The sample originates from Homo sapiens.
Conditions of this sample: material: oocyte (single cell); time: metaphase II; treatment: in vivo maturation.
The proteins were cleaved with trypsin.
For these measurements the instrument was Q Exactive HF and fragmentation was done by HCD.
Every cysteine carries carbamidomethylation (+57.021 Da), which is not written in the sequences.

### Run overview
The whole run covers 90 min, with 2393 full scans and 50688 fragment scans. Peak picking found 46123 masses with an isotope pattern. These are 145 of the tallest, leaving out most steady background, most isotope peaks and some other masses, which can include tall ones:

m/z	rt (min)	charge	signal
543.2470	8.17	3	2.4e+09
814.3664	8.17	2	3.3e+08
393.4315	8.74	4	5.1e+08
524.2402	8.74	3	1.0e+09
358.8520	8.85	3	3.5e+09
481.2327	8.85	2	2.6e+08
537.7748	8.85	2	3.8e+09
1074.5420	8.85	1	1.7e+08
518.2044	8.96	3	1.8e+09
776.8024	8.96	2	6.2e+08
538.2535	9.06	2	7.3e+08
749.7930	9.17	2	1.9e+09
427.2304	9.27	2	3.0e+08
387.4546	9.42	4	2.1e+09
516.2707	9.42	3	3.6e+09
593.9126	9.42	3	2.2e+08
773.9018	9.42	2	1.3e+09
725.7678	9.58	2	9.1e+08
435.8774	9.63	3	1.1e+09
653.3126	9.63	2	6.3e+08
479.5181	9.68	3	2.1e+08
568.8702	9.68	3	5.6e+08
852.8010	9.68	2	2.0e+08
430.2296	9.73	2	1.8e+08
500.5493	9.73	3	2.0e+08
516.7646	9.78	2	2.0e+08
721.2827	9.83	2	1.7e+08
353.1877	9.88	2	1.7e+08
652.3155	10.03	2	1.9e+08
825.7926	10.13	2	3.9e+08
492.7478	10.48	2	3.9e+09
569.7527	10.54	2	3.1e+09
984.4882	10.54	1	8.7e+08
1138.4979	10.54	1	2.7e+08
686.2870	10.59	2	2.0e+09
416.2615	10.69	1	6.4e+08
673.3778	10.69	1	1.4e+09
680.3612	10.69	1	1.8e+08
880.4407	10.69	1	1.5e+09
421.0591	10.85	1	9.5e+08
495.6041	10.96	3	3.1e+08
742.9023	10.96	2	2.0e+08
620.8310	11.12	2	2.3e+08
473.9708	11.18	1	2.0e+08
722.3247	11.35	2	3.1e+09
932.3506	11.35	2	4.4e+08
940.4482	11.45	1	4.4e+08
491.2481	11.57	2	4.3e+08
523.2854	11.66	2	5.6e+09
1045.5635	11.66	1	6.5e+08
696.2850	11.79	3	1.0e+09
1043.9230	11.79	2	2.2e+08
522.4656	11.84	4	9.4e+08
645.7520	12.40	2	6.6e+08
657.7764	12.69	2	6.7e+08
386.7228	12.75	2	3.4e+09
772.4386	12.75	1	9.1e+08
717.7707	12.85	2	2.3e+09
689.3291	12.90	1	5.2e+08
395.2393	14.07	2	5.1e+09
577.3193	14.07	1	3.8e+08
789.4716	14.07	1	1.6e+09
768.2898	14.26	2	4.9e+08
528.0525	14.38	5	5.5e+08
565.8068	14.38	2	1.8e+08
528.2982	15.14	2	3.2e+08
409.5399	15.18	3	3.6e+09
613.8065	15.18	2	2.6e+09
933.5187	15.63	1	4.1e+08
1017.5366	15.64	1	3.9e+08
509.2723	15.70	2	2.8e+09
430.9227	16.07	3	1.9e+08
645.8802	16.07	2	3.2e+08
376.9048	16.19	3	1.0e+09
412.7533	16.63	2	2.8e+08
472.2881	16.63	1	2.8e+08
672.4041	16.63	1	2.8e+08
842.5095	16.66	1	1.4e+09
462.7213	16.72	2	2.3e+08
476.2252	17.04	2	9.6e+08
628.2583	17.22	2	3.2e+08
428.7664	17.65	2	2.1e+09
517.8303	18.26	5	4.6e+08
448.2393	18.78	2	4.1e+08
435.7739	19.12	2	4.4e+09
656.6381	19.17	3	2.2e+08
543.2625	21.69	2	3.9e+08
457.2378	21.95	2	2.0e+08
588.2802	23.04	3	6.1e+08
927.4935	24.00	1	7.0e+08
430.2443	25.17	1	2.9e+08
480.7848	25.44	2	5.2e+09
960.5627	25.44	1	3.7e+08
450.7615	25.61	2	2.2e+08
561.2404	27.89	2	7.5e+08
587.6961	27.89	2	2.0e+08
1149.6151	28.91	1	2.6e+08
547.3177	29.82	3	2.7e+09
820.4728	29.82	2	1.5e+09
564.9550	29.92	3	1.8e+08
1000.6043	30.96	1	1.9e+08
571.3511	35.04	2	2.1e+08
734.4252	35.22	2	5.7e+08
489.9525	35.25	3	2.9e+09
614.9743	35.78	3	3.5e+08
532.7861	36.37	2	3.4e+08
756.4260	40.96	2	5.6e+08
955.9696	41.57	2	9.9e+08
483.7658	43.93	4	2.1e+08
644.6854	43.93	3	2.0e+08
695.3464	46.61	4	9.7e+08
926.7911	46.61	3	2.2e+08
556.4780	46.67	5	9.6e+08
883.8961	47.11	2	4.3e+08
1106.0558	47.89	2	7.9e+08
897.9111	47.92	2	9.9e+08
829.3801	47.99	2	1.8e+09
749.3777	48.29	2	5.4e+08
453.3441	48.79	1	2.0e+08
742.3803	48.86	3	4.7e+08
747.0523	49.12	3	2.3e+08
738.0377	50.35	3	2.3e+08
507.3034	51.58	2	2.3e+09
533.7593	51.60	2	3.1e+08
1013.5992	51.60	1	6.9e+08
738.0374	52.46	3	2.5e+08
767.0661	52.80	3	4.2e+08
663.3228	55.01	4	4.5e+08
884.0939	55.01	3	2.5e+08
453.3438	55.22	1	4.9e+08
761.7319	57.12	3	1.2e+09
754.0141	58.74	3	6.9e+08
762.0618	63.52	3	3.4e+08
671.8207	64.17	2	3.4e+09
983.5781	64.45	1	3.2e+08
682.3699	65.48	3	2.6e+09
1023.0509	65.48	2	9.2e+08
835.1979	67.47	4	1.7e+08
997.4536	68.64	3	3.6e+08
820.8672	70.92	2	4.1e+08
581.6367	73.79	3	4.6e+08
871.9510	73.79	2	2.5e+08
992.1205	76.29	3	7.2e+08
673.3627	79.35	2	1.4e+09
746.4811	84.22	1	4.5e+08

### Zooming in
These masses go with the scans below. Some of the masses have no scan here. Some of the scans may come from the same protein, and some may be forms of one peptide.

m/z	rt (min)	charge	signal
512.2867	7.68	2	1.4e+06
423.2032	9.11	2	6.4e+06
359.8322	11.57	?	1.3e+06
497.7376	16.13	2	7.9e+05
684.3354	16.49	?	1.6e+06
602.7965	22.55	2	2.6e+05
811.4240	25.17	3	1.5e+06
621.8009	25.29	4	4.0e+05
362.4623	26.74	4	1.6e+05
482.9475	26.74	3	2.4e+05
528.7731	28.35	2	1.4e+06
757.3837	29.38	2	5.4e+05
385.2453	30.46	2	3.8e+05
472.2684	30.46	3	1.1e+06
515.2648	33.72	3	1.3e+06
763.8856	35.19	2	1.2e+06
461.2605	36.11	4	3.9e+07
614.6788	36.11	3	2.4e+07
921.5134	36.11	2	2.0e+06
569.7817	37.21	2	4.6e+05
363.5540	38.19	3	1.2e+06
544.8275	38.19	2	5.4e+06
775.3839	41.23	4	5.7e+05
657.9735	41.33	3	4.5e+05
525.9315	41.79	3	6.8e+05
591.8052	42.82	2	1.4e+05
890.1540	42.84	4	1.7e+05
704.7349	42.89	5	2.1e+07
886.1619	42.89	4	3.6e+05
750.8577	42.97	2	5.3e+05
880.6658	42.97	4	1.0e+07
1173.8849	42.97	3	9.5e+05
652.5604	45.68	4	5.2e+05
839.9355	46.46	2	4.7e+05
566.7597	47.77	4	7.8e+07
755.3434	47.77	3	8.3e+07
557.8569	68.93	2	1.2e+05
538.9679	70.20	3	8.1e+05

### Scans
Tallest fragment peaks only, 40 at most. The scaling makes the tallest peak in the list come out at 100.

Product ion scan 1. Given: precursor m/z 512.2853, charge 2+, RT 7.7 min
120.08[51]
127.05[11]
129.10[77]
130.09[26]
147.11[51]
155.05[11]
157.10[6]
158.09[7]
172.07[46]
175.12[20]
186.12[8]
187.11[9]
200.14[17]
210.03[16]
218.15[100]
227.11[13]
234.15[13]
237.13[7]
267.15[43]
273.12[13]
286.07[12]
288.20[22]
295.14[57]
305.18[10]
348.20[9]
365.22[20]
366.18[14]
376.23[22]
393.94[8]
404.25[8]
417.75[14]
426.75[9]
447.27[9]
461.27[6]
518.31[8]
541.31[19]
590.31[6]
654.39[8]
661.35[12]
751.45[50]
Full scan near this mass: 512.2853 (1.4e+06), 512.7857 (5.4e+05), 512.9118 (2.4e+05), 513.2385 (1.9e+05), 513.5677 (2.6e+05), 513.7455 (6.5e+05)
Proposed peptide: GNTPLHVASK
Confidence in the match: confident, 99%
Protein: ARF GTPase-activating protein GIT2 (GIT2, Q14161)
Interpreted peaks:
129.10: y1-18
130.09: y1-17
147.11: y1
155.05: b2-17
172.07: b2
234.15: y2
273.12: b3
305.18: y3
348.20: PLH internal
376.23: y7(2+)
404.25: y4
417.75: y8-18(2+)
426.75: y8(2+)
447.27: PLHV internal
518.31: PLHVA internal
541.31: y5
654.39: y6
751.45: y7

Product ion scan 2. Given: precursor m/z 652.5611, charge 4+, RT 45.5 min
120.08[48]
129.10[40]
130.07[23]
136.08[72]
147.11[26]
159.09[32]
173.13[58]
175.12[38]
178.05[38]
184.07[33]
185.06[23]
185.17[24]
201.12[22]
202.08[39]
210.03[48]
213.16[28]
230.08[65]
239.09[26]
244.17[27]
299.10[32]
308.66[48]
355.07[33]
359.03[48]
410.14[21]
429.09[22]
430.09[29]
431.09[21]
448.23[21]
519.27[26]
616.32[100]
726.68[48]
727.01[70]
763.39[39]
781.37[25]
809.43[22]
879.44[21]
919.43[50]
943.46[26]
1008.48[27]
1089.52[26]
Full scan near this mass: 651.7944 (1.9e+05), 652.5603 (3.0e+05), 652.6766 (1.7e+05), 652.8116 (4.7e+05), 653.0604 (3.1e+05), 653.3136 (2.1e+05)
Proposed peptide: NDSIYEELQKHDKEDFPASWR
Confidence in the match: fairly confident, 90%
Protein: Bis(5'-adenosyl)-triphosphatase (FHIT, P49789)
Interpreted peaks:
120.08: imm F
136.08: imm Y
159.09: imm W
173.13: SI-28 internal
175.12: y1
201.12: SI internal
202.08: a2
230.08: b2
299.10: b3-18
308.66: y5(2+)
448.23: y3
519.27: y4
616.32: y5
726.68: y17(3+)
727.01: y17(3+) iso1
763.39: y6
943.46: y15(2+)
1089.52: y17(2+)

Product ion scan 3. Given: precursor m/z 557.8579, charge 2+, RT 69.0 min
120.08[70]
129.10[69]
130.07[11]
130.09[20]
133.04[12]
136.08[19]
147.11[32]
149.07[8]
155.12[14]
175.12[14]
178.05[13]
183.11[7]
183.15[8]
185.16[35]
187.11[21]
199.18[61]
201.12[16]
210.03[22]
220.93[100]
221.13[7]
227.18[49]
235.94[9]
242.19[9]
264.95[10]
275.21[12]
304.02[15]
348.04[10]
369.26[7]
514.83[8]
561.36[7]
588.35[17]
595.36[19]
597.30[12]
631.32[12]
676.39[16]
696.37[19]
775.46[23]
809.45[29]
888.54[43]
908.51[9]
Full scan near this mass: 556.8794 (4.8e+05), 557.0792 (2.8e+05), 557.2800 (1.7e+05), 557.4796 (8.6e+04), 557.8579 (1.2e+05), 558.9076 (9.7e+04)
Proposed peptide: LLLVDLTSLK
Confidence in the match: confident, 99%
Protein: Proto-oncogene serine/threonine-protein kinase mos (MOS, P00540)
Interpreted peaks:
129.10: y1-18
130.09: y1-17
147.11: y1
199.18: a2
227.18: b2
242.19: y2-18
561.36: y5
676.39: y6
775.46: y7
888.54: y8
Likely co-fragmented peptide: LVRPEVDVMCTAFHDNEETFLKK/5 at m/z 556.48, with y2 275.21, b3 369.26, b5 595.36, b7 809.45, b8 908.51

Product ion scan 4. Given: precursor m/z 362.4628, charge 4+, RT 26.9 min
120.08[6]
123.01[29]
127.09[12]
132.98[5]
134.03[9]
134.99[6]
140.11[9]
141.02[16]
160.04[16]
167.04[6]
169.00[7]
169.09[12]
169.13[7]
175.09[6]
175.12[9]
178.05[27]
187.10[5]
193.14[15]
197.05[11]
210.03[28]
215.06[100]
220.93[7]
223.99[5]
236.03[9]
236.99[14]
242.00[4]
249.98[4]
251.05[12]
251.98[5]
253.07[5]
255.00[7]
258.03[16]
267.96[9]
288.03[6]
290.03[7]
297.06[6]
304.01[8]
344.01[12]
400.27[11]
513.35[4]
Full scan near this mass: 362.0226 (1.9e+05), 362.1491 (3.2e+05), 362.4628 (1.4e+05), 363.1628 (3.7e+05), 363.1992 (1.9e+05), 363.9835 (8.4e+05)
Proposed peptide: AMPVEVLGHLPKR
Confidence in the match: fairly confident, 90%
Protein: KH domain-containing protein 3 (KHDC3L, Q587J8)
Interpreted peaks:
175.09: a2
175.12: y1
400.27: y3
513.35: y4

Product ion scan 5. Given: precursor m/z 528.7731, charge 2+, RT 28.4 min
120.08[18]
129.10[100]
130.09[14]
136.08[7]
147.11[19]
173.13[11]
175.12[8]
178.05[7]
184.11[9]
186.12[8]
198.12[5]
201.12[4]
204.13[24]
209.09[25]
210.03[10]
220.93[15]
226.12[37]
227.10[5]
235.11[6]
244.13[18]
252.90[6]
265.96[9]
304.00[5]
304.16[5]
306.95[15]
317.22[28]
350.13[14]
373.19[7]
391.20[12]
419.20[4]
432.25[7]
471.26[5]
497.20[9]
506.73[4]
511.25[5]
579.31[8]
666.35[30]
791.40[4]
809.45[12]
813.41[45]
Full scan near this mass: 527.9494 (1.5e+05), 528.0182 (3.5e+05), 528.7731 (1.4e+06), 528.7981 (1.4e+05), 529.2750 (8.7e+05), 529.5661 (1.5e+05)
Proposed peptide: DKFSFDLGK
Confidence in the match: confident, 99%
Protein: Peptidyl-prolyl cis-trans isomerase FKBP4 (FKBP4, Q02790)
Interpreted peaks:
120.08: imm F
129.10: y1-18
130.09: y1-17
147.11: y1
186.12: y2-18
204.13: y2
226.12: b2-18
227.10: b2-17
235.11: FS internal
244.13: b2
317.22: y3
350.13: SFD internal
373.19: b3-18
391.20: b3
432.25: y4
471.26: y8(2+)
497.20: FSFD internal
579.31: y5
666.35: y6
813.41: y7

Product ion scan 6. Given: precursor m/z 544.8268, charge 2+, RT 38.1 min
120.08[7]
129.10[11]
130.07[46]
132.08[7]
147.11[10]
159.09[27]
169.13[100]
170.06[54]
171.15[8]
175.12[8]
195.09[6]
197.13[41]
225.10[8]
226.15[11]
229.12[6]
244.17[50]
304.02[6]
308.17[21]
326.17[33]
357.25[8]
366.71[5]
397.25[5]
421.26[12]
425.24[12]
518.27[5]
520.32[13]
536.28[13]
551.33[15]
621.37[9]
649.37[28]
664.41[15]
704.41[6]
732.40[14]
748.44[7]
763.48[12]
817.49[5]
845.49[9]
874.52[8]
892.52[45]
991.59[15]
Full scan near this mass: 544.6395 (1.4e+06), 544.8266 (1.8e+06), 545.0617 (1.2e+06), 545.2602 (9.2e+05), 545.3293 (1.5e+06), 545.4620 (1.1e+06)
Proposed peptide: PVEVLGHLPK
Confidence in the match: confident, 99%
Protein: KH domain-containing protein 3 (KHDC3L, Q587J8)
Interpreted peaks:
129.10: y1-18
147.11: y1
169.13: a2
195.09: GH internal
197.13: b2
226.15: y2-18
229.12: VE internal
244.17: y2
308.17: LGH internal
326.17: b3
357.25: y3
366.71: b7(2+)
397.25: a4
421.26: LGHL internal
425.24: b4
551.33: y5
664.41: y6
704.41: a7
732.40: b7
763.48: y7
817.49: a8
845.49: b8
874.52: y8-18
892.52: y8
991.59: y9

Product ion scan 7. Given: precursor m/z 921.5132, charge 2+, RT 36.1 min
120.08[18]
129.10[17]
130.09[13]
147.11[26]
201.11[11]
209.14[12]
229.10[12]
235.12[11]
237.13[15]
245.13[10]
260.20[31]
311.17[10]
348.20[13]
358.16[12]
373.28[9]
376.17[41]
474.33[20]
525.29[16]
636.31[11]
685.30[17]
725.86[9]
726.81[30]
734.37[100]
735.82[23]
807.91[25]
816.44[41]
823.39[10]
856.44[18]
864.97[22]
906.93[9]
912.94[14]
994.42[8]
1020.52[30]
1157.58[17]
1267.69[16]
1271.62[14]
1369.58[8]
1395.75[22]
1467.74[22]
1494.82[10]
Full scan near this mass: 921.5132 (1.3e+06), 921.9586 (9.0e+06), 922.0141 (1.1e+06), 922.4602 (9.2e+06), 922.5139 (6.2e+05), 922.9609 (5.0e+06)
Proposed peptide: IPHVQGMSQILIHVNR
Confidence in the match: fairly confident, 90%
Protein: KH domain-containing protein 3 (KHDC3L, Q587J8)
Interpreted peaks:
348.20: b3
525.29: y4
816.44: y14(2+)
864.97: y15(2+)
1267.69: y11
1395.75: y12
1494.82: y13
Likely co-fragmented peptide: MPFPVNHGASSEDTLLK/2 at m/z 921.96, with y1 147.11, b2 229.10, y2 260.20, y3 373.28, b3 376.17, y4 474.33, b7 823.39, y10 1020.52, y11 1157.58, y12 1271.62, b13 1369.58, y14 1467.74

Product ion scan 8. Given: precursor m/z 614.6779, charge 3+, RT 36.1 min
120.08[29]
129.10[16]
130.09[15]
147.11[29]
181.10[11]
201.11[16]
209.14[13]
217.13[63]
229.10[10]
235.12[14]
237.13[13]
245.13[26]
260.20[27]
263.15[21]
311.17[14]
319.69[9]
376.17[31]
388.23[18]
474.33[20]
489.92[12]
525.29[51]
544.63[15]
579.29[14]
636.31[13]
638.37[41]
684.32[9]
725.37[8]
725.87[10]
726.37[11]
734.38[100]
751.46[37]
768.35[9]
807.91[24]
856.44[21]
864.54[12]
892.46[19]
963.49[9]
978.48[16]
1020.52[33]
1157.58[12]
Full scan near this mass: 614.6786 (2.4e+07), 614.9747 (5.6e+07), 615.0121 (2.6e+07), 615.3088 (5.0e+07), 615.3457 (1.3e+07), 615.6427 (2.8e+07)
Proposed peptide: IPHVQGMSQILIHVNR
Confidence in the match: fairly confident, 90%
Protein: KH domain-containing protein 3 (KHDC3L, Q587J8)
Interpreted peaks:
263.15: y4(2+)
319.69: y5(2+)
388.23: y3
525.29: y4
544.63: y14(3+)
638.37: y5
751.46: y6
864.54: y7
978.48: b9
Likely co-fragmented peptide: MPFPVNHGASSEDTLLK/3 at m/z 614.97, with y1 147.11, b2 229.10, y2 260.20, b3 376.17, y4 474.33, y8 892.46, y10 1020.52, y11 1157.58

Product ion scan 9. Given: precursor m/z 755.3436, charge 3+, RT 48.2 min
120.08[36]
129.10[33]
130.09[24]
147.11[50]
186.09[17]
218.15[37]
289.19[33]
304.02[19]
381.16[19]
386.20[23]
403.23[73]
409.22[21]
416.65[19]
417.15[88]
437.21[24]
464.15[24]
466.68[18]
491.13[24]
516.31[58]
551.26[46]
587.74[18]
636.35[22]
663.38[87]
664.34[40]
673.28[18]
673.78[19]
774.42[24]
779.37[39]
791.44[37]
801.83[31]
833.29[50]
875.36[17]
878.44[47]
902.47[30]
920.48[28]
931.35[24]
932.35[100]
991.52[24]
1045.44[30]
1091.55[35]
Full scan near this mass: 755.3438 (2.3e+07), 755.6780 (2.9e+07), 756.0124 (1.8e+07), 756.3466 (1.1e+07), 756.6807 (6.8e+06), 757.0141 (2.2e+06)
Proposed peptide: LGEHNIDVLEGNEQFINAAK plus an iron(III) ion in place of three protons (+52.911 Da), site not determined
Confidence in the match: fairly confident, 90%
Protein: Trypsin (P00761, Sus scrofa), a common contaminant
Interpreted peaks:
120.08: imm F
129.10: y1-18
130.09: y1-17
147.11: y1
186.09: NA internal
218.15: y2
289.19: y3
386.20: y4-17
403.23: y4
409.22: a4
416.65: b7(2+)
437.21: b4
516.31: y5
551.26: b5
636.35: a6
663.38: y6
664.34: b6
774.42: y7-17
791.44: y7
902.47: y8-18
920.48: y8
931.35: b8
1091.55: y10

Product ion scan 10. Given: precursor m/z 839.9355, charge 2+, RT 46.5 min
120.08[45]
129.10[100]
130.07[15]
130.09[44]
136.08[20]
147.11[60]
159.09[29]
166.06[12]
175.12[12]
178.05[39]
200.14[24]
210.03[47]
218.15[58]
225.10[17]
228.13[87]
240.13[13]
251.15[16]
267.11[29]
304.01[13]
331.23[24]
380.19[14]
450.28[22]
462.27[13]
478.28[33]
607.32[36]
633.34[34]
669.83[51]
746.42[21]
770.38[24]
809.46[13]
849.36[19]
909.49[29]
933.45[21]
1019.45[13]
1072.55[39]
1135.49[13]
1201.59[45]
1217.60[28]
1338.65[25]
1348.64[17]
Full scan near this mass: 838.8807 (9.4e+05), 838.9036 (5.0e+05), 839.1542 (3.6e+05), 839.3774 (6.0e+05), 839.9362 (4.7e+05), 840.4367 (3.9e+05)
Proposed peptide: INIHEYYLGNMLAK
Confidence in the match: confident, 99%
Protein: Endoplasmic reticulum lectin 1 (ERLEC1, Q96DZ1)
Interpreted peaks:
129.10: y1-18
130.09: y1-17
136.08: imm Y
147.11: y1
200.14: a2
218.15: y2
228.13: b2
251.15: IH internal
267.11: HE internal
331.23: y3
380.19: IHE internal
450.28: a4
462.27: y4
478.28: b4
607.32: b5
633.34: y6
669.83: y11(2+)
746.42: y7
770.38: b6
909.49: y8
933.45: b7
1072.55: y9
1201.59: y10
1217.60: b10
1338.65: y11
1348.64: b11

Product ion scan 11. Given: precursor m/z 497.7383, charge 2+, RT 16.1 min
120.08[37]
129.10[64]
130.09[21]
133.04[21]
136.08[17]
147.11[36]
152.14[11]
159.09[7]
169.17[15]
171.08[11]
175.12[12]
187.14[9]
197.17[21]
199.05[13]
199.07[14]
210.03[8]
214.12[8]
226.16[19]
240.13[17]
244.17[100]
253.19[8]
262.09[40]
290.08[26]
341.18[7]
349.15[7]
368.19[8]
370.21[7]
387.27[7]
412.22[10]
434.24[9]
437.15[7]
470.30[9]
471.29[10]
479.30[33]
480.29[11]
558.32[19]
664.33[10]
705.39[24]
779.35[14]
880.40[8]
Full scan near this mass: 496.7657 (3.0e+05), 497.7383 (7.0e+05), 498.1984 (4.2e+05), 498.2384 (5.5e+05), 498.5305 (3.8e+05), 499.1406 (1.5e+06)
Proposed peptide: CEFSGGIPK
Confidence in the match: confident, 99%
Protein: MAP7 domain-containing protein 2 (MAP7D2, Q96T17)
Interpreted peaks:
120.08: imm F
129.10: y1-18
130.09: y1-17
133.04: a1
147.11: y1
226.16: y2-18
244.17: y2
262.09: a2
290.08: b2
349.15: FSGG internal
437.15: b3
471.29: y5
558.32: y6
705.39: y7

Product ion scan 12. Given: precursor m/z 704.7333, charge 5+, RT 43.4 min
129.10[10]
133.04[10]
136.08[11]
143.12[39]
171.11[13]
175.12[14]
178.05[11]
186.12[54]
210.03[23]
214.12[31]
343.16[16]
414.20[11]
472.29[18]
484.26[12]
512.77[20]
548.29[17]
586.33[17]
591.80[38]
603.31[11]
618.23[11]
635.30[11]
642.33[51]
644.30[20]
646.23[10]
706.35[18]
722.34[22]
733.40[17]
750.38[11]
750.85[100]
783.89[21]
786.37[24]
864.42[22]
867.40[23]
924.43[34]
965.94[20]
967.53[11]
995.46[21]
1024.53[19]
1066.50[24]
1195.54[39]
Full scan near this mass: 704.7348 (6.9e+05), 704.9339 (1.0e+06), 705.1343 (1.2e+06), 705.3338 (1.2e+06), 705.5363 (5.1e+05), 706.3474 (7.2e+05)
Proposed peptide: GLTEGLHGFHVHEFGDNTAGCTSAGPHFNPLSR
Confidence in the match: fairly confident, 90%
Protein: Superoxide dismutase [Cu-Zn] (SOD1, P00441)
Interpreted peaks:
133.04: imm C(cam)
143.12: a2
171.11: b2
175.12: y1
472.29: y4
484.26: y8(2+)
512.77: y9(2+)
548.29: y10(2+)
586.33: y5
591.80: y11(2+)
642.33: y12(2+)
722.34: y13(2+)
733.40: y6
750.85: y14(2+)
786.37: y15(2+)
867.40: b16(2+)
924.43: b17(2+)
965.94: b18-18(2+)
1024.53: y9

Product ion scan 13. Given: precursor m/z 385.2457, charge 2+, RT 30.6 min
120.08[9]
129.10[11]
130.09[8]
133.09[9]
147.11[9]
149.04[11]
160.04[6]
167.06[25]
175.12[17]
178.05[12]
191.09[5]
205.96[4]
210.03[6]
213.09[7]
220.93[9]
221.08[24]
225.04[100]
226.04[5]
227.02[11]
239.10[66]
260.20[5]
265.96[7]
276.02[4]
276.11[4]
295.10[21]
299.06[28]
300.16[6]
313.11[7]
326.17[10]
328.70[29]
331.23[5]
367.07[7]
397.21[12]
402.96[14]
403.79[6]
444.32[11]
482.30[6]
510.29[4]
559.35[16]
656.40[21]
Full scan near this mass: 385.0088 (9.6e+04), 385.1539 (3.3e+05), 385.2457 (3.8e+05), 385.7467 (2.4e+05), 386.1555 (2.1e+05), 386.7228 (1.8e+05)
Proposed peptide: LPDLALK
Confidence in the match: confident, 99%
Protein: F-box/WD repeat-containing protein 12 (FBXW12, Q6X9E4)
Interpreted peaks:
129.10: y1-18
130.09: y1-17
147.11: y1
260.20: y2
300.16: DLA internal
326.17: b3
328.70: y6(2+)
331.23: y3
397.21: PDLA internal
444.32: y4
482.30: a5
510.29: b5
559.35: y5
656.40: y6

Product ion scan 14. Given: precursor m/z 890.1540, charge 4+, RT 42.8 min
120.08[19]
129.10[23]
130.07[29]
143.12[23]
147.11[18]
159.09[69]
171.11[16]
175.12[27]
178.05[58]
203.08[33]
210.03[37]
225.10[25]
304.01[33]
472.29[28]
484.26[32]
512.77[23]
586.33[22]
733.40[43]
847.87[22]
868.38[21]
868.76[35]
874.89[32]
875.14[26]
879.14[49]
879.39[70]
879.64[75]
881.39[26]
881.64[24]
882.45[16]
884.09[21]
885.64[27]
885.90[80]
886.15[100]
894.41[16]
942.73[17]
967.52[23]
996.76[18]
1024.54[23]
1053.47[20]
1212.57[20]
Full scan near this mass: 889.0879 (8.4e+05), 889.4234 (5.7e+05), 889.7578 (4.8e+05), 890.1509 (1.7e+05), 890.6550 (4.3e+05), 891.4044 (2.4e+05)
Proposed peptide: GLTEGLHGFHVHEFGDNTAGCTSAGPHFNPLSR and a potassium ion in place of a proton (+37.956 Da), position not fixed by the fragments
Confidence in the match: tentative, 40%
Protein: Superoxide dismutase [Cu-Zn] (SOD1, P00441), if the peptide is right
Interpreted peaks:
120.08: imm F
143.12: a2
171.11: b2
175.12: y1
472.29: y4
484.26: y8(2+)
512.77: y9(2+)
586.33: y5
733.40: y6
885.64: p-18(4+)
885.90: p-17(4+)
886.15: p-17(4+) iso1
967.52: y8
1024.54: y9
1053.47: y20(2+)

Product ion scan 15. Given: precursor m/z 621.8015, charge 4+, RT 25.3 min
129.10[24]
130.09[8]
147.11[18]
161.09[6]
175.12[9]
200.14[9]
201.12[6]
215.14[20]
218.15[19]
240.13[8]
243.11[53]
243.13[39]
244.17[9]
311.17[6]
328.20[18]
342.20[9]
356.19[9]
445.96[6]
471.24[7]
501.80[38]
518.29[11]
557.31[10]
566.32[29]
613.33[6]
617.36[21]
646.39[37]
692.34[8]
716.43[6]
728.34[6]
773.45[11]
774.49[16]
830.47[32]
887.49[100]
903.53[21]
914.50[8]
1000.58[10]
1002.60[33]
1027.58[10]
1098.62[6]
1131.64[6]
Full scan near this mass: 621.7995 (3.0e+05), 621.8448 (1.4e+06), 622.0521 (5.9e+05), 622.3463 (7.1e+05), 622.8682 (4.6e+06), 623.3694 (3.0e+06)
Proposed peptide: no confident match

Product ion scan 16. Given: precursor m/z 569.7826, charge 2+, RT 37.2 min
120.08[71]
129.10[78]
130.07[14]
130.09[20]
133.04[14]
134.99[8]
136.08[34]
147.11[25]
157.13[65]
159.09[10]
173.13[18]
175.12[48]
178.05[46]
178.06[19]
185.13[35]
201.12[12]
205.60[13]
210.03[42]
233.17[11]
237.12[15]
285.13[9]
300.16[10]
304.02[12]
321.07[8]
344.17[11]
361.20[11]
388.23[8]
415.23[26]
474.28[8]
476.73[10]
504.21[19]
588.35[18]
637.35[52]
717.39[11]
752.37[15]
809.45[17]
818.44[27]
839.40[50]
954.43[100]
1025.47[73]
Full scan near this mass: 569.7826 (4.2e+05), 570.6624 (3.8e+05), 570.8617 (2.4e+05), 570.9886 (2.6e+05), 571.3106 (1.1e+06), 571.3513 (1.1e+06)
Proposed peptide: IADSDYLWR
Confidence in the match: confident, 99%
Protein: F-box/WD repeat-containing protein 12 (FBXW12, Q6X9E4)
Interpreted peaks:
136.08: imm Y
157.13: a2
159.09: imm W
175.12: y1
185.13: b2
300.16: b3
344.17: y2-17
361.20: y2
474.28: y3
637.35: y4
752.37: y5
839.40: y6
954.43: y7
1025.47: y8
Likely co-fragmented peptide: CCTESLVNR/2 at m/z 569.76, with b2 321.07, y3 388.23, y5 588.35, y6 717.39, y7 818.44

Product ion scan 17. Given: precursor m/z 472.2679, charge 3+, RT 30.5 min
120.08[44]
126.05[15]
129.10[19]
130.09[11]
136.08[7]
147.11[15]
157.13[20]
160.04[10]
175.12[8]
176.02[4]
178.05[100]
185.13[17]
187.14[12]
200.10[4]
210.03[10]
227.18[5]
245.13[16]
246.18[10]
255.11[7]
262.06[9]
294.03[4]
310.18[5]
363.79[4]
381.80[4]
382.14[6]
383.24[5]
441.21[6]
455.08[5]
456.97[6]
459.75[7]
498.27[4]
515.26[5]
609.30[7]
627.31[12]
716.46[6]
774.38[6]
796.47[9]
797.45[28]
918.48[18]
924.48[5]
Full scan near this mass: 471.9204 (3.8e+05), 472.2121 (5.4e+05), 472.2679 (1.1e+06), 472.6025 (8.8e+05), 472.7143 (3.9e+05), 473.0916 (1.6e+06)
Proposed peptide: LALAQPHNFIYK
Confidence in the match: fairly confident, 90%
Protein: F-box/WD repeat-containing protein 12 (FBXW12, Q6X9E4)
Interpreted peaks:
120.08: imm F
129.10: y1-18
130.09: y1-17
136.08: imm Y
147.11: y1
157.13: a2
185.13: b2
310.18: y2
459.75: y7(2+)
515.26: y8-17(2+)
918.48: y7

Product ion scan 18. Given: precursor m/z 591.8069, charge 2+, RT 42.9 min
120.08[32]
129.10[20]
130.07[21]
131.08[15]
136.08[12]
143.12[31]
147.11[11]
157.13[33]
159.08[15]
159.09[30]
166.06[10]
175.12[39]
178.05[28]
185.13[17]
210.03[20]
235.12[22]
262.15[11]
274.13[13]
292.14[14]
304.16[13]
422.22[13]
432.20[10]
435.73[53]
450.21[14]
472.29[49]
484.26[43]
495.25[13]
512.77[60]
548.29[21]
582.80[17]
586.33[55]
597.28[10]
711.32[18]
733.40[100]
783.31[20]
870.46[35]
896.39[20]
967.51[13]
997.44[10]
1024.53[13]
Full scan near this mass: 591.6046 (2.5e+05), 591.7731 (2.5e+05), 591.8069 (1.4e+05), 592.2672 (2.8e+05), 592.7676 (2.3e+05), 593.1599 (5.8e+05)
Relative to scan 12, this peptide measures about 2337.03 Da lighter. Shared peaks include that scan's y1, y4, y5, y6, y8(2+), y9, y9(2+) and y10(2+).
Proposed peptide: SAGPHFNPLSR
Confidence in the match: confident, 99%
Protein: Superoxide dismutase [Cu-Zn] (SOD1, P00441)
Interpreted peaks:
120.08: imm F
131.08: a2
159.08: b2
175.12: y1
235.12: PH internal
262.15: y2
292.14: GPH internal
422.22: a5
432.20: b5-18
435.73: y7(2+)
450.21: b5
472.29: y4
484.26: y8(2+)
512.77: y9(2+)
548.29: y10(2+)
582.80: p-18(2+)
586.33: y5
597.28: b6
711.32: b7
733.40: y6
870.46: y7
967.51: y8
1024.53: y9

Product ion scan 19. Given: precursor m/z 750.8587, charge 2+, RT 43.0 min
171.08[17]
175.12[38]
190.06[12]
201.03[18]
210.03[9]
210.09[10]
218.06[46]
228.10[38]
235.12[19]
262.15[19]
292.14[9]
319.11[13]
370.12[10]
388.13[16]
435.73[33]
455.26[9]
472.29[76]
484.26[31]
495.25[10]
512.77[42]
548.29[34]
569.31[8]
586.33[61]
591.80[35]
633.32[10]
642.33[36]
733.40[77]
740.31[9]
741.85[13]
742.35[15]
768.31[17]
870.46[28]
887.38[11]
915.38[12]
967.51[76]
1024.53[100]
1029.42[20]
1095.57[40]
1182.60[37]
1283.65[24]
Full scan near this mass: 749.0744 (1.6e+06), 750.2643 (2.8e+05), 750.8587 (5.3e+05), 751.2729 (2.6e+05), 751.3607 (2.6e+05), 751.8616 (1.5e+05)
Relative to scan 18, the neutral mass is about 318.10 Da heavier. The peaks in common include scan 18's y6, y7, y7(2+), y8, y8(2+), y9, y9(2+) and y10(2+). Shifted by that mass: scan 18's b5 to 768.31 (b8 here), b6 to 915.38 (b9 here), b7 to 1029.42 (b10 here).
Proposed peptide: GCTSAGPHFNPLSR
Confidence in the match: confident, 99%
Protein: Superoxide dismutase [Cu-Zn] (SOD1, P00441)
Interpreted peaks:
175.12: y1
190.06: a2
218.06: b2
235.12: PH internal
262.15: y2
292.14: GPH internal
319.11: b3
388.13: b4-18
435.73: y7(2+)
455.26: y4-17
472.29: y4
484.26: y8(2+)
512.77: y9(2+)
548.29: y10(2+)
569.31: y5-17
586.33: y5
591.80: y11(2+)
633.32: y12-18(2+)
642.33: y12(2+)
733.40: y6
740.31: a8
741.85: p-18(2+)
742.35: p-17(2+)
768.31: b8
870.46: y7
887.38: a9
915.38: b9
967.51: y8
1024.53: y9
1029.42: b10
1095.57: y10
1182.60: y11
1283.65: y12

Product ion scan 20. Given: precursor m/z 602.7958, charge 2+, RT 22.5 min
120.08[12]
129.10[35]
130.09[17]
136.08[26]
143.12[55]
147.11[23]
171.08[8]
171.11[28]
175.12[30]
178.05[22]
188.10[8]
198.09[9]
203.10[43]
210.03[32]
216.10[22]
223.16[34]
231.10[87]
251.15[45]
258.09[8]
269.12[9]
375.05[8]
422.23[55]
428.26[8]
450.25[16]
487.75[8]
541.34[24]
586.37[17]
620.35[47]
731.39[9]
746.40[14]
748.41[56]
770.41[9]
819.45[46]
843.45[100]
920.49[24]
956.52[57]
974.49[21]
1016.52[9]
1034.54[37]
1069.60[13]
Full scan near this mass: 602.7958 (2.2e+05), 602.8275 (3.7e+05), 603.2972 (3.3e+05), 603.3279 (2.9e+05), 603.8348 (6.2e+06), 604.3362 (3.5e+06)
Proposed peptide: TEMPCQALVR
Confidence in the match: confident, 99%
Protein: Cytoskeleton-associated protein 5 (CKAP5, Q14008)
Interpreted peaks:
175.12: y1
203.10: a2
231.10: b2
422.23: y7(2+)
487.75: y8(2+)
586.37: y5
746.40: y6
843.45: y7
974.49: y8

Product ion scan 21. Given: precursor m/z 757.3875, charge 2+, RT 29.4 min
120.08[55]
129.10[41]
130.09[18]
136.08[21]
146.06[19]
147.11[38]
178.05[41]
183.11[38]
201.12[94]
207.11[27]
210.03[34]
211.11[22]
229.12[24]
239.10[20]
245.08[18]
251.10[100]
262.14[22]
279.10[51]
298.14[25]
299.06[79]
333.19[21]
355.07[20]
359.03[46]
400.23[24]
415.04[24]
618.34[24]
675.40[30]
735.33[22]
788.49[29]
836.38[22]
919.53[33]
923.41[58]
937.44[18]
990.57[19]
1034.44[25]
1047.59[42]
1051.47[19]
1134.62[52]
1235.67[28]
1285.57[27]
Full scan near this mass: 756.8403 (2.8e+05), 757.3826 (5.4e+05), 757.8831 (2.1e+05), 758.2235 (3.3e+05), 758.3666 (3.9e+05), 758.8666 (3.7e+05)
Proposed peptide: DYTSGAMLTGELKK
Confidence in the match: confident, 99%
Protein: Tryptophan--tRNA ligase, cytoplasmic (WARS1, P23381)
Interpreted peaks:
129.10: y1-18
130.09: y1-17
136.08: imm Y
147.11: y1
251.10: a2
279.10: b2
618.34: y12(2+)
675.40: y6
788.49: y7
919.53: y8
990.57: y9
1047.59: y10
1134.62: y11
1235.67: y12

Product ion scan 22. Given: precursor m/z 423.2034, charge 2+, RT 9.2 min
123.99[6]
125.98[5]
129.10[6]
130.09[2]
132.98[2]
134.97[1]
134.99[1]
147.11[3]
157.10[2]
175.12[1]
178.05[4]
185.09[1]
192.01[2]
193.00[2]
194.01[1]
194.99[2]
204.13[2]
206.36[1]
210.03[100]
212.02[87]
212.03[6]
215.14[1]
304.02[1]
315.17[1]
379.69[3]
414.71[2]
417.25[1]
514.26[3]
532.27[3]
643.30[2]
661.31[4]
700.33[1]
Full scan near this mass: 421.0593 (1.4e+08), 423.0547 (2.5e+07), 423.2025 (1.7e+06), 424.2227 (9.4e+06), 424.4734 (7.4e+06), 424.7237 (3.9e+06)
Proposed peptide: SPEDLER
Confidence in the match: fairly confident, 90%
Protein: Glucose-6-phosphate isomerase (GPI, P06744) (or a close relative)
Interpreted peaks:
157.10: a2
175.12: y1
185.09: b2
379.69: y6(2+)
417.25: y3
514.26: y4-18
532.27: y4
643.30: y5-18
661.31: y5

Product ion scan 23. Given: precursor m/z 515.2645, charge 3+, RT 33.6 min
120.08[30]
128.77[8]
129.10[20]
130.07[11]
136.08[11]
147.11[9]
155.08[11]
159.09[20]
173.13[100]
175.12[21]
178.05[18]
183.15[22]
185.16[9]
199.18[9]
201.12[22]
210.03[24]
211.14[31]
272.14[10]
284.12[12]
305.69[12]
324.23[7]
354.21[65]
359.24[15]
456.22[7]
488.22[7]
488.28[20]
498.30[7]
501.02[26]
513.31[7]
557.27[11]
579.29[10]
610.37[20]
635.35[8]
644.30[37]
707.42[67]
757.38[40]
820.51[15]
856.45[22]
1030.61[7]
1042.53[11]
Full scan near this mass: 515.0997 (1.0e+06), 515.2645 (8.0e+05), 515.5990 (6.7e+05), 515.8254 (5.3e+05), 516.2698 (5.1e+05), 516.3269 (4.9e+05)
Proposed peptide: SLATEWVISTGHDK
Confidence in the match: confident, 99%
Protein: WD repeat and FYVE domain-containing protein 1 (WDFY1, Q8IWB7)
Interpreted peaks:
129.10: y1-18
147.11: y1
159.09: imm W
173.13: a2
201.12: b2
456.22: y4
488.22: ATEW internal
557.27: y5
644.30: y6
757.38: y7
856.45: y8
1042.53: y9

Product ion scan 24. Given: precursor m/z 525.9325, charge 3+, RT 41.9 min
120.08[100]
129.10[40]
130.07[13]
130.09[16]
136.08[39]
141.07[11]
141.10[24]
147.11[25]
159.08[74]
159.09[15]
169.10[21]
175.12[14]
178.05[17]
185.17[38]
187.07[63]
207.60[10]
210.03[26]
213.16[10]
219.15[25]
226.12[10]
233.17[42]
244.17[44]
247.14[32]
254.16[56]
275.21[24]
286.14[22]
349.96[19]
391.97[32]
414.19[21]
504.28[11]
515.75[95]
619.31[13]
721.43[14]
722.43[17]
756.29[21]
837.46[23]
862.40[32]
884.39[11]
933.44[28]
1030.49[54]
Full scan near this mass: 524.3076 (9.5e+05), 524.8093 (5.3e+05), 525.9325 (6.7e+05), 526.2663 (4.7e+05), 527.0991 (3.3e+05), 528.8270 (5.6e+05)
Proposed peptide: DAVFIPAGWDNDKK
Confidence in the match: confident, 99%
Protein: Cytoplasmic dynein 1 light intermediate chain 1 (DYNC1LI1, Q9Y6G9)
Interpreted peaks:
120.08: imm F
129.10: y1-18
130.09: y1-17
141.10: PA-28 internal
147.11: y1
159.08: a2
159.09: imm W
169.10: PA internal
187.07: b2
219.15: VF-28 internal
226.12: PAG internal
247.14: VF internal
275.21: y2
286.14: b3
504.28: y4
515.75: y9(2+)
619.31: y5
862.40: y7
933.44: y8
1030.49: y9

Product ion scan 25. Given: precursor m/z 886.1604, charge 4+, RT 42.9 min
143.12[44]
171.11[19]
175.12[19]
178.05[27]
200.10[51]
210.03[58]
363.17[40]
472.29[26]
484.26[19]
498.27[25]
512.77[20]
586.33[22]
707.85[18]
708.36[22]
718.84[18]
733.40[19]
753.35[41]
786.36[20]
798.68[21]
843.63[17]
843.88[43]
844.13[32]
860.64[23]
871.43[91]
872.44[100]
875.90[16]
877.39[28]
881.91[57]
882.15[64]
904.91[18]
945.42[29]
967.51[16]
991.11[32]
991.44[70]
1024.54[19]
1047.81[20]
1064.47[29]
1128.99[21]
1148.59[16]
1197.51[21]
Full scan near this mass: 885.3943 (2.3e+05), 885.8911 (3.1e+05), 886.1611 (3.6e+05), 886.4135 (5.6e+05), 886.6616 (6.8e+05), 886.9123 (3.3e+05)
Proposed peptide: unknown

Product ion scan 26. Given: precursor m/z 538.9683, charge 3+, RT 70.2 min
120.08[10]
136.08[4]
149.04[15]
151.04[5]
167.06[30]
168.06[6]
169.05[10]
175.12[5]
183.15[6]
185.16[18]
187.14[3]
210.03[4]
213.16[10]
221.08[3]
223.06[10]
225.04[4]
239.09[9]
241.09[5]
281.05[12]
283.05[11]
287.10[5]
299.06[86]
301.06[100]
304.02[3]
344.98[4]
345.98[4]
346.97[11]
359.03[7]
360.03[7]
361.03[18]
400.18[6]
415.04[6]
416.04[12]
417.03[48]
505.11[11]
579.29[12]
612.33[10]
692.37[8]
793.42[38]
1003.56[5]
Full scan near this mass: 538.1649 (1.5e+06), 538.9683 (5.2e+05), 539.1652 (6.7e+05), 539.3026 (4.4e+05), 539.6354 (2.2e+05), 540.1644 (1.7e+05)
Proposed peptide: LVIN(+0.98)GNPITIFQER
Confidence in the match: leaning, 75%
Next best: LVINGN(+0.98)PITIFQER - doubtful, 10%
Protein: Glyceraldehyde-3-phosphate dehydrogenase (GAPDH, P04406)
Interpreted peaks for the leading candidate:
120.08: imm F
175.12: y1
185.16: a2
213.16: b2
579.29: y4
612.33: b6
692.37: y5
793.42: y6
1003.56: y8

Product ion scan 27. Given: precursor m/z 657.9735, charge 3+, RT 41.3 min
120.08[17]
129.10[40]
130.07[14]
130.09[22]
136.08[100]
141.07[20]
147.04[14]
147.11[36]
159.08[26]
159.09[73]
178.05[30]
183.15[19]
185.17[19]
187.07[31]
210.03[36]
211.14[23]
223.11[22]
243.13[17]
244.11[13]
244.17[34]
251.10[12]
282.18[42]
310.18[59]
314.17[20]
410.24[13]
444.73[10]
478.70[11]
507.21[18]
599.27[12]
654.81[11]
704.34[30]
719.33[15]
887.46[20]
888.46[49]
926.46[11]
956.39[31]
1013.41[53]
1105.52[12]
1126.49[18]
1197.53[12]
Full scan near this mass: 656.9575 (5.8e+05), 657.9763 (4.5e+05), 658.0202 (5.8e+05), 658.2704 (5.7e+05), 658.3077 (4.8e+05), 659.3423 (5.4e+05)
Proposed peptide: YSWGAPLAIGPGGHDACDK
Confidence in the match: fairly confident, 90%
Protein: MAP7 domain-containing protein 2 (MAP7D2, Q96T17)
Interpreted peaks:
129.10: y1-18
130.09: y1-17
136.08: imm Y
147.11: y1
159.08: DA-28 internal
159.09: imm W
183.15: PL-28 internal
187.07: DA internal
211.14: PL internal
223.11: a2
244.11: WG internal
251.10: b2
282.18: APL internal
478.70: y9(2+)
507.21: y10(2+)
599.27: y12(2+)
704.34: y14(2+)
956.39: y9
1013.41: y10
1126.49: y11
1197.53: y12

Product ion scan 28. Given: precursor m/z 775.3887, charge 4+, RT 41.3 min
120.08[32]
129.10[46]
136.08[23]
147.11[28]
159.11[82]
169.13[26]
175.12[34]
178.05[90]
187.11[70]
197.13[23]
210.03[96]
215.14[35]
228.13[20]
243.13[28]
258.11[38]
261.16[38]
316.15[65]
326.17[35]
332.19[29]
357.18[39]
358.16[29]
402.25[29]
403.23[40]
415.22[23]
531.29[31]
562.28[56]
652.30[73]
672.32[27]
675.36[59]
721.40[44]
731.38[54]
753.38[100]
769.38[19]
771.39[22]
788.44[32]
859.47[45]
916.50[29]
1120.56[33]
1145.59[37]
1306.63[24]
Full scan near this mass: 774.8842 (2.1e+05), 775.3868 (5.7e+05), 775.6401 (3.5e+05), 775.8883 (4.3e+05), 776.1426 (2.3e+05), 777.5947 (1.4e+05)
Proposed peptide: SVEVQEVGTQGSPVEVQEAGTQQSLQAANK
Confidence in the match: fairly confident, 90%
Protein: KH domain-containing protein 3 (KHDC3L, Q587J8)
Interpreted peaks:
129.10: y1-18
147.11: y1
159.11: a2
187.11: b2
258.11: EAG internal
261.16: y2
316.15: b3
326.17: PVE internal
332.19: y3
357.18: EVQ internal
403.23: y4
415.22: b4
531.29: y5
672.32: b6
753.38: b7-18
771.39: b7
859.47: y8
1145.59: y11

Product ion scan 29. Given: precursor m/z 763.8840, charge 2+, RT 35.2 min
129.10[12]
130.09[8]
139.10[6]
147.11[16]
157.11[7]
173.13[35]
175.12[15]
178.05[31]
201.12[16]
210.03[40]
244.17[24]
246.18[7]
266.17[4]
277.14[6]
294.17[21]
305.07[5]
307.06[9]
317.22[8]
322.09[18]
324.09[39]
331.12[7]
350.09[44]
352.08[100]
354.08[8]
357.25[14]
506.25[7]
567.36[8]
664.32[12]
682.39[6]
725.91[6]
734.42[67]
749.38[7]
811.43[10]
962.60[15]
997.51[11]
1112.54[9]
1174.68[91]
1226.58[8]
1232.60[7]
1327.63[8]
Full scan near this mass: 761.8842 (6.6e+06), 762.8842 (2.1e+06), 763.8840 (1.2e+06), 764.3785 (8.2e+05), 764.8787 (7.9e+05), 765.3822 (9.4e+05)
Proposed peptide: SLTNNWEDHLAVK
Confidence in the match: confident, 99%
Protein: Putative heat shock protein HSP 90-alpha A5 (HSP90AA5P, Q58FG0)
Interpreted peaks:
129.10: y1-18
130.09: y1-17
147.11: y1
173.13: a2
201.12: b2
246.18: y2
317.22: y3
567.36: y5
682.39: y6
811.43: y7
997.51: y8

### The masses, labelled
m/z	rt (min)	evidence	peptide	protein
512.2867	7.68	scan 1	GNTPLHVASK	GIT2
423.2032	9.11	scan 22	SPEDLER	GPI (or a close relative)
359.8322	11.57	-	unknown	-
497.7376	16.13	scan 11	CEFSGGIPK	MAP7D2
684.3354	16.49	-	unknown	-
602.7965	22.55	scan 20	TEMPCQALVR	CKAP5
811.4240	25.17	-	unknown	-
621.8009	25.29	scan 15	unknown	-
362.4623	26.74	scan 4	AMPVEVLGHLPKR	KHDC3L
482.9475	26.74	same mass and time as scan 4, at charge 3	AMPVEVLGHLPKR	KHDC3L
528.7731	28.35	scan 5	DKFSFDLGK	FKBP4
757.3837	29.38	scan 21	DYTSGAMLTGELKK	WARS1
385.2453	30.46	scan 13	LPDLALK	FBXW12
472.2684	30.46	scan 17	LALAQPHNFIYK	FBXW12
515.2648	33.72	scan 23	SLATEWVISTGHDK	WDFY1
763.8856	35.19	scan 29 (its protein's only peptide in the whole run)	SLTNNWEDHLAVK	HSP90AA5P (rests on one peptide)
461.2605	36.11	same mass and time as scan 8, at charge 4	IPHVQGMSQILIHVNR	KHDC3L
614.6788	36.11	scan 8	IPHVQGMSQILIHVNR	KHDC3L
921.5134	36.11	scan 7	IPHVQGMSQILIHVNR	KHDC3L
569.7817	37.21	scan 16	IADSDYLWR	FBXW12
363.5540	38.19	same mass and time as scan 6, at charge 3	PVEVLGHLPK	KHDC3L
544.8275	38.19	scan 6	PVEVLGHLPK	KHDC3L
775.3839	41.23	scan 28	SVEVQEVGTQGSPVEVQEAGTQQSLQAANK	KHDC3L
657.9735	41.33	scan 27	YSWGAPLAIGPGGHDACDK	MAP7D2
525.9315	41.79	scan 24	DAVFIPAGWDNDKK	DYNC1LI1
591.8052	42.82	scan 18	SAGPHFNPLSR	SOD1
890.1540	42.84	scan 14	GLTEGLHGFHVHEFGDNTAGCTSAGPHFNPLSR, carrying a potassium ion in place of a proton (+37.956 Da) at an undetermined site (only a guess)	SOD1, if the peptide is right
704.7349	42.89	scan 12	GLTEGLHGFHVHEFGDNTAGCTSAGPHFNPLSR	SOD1
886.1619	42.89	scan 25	unknown	-
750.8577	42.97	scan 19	GCTSAGPHFNPLSR	SOD1
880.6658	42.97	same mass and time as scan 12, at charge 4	GLTEGLHGFHVHEFGDNTAGCTSAGPHFNPLSR	SOD1
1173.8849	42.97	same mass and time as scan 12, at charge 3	GLTEGLHGFHVHEFGDNTAGCTSAGPHFNPLSR	SOD1
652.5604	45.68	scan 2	NDSIYEELQKHDKEDFPASWR	FHIT
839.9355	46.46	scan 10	INIHEYYLGNMLAK	ERLEC1
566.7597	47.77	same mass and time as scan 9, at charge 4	LGEHNIDVLEGNEQFINAAK and an iron(III) ion in place of three protons (+52.911 Da), position not fixed by the fragments	Trypsin (P00761) of Sus scrofa, a contaminant
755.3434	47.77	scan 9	LGEHNIDVLEGNEQFINAAK + an iron(III) ion in place of three protons (+52.911 Da) (site open)	Trypsin (P00761) of Sus scrofa, a contaminant
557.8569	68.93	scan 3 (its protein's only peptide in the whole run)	LLLVDLTSLK	MOS (rests on one peptide)
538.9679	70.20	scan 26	LVIN(+0.98)GNPITIFQER (site uncertain)	GAPDH

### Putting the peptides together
- Scans 4, 6, 7, 8 and 28: 4 peptides of KH domain-containing protein 3 (KHDC3L, Q587J8). These scans cover residues 18-30, 63-78 and 159-188 of its 217 residues.
- Scans 11 and 27: 2 peptides of MAP7 domain-containing protein 2 (MAP7D2, Q96T17). These scans cover residues 147-165 and 278-286 of its 732 residues.
- Scans 12, 18 and 19: 3 peptides of Superoxide dismutase [Cu-Zn] (SOD1, P00441). These scans cover residues 38-70 of its 154 residues. Scan 14 may belong here too.
- Scans 13, 16 and 17: 3 peptides of F-box/WD repeat-containing protein 12 (FBXW12, Q6X9E4). These scans cover residues 5-11, 35-43 and 79-90 of its 464 residues.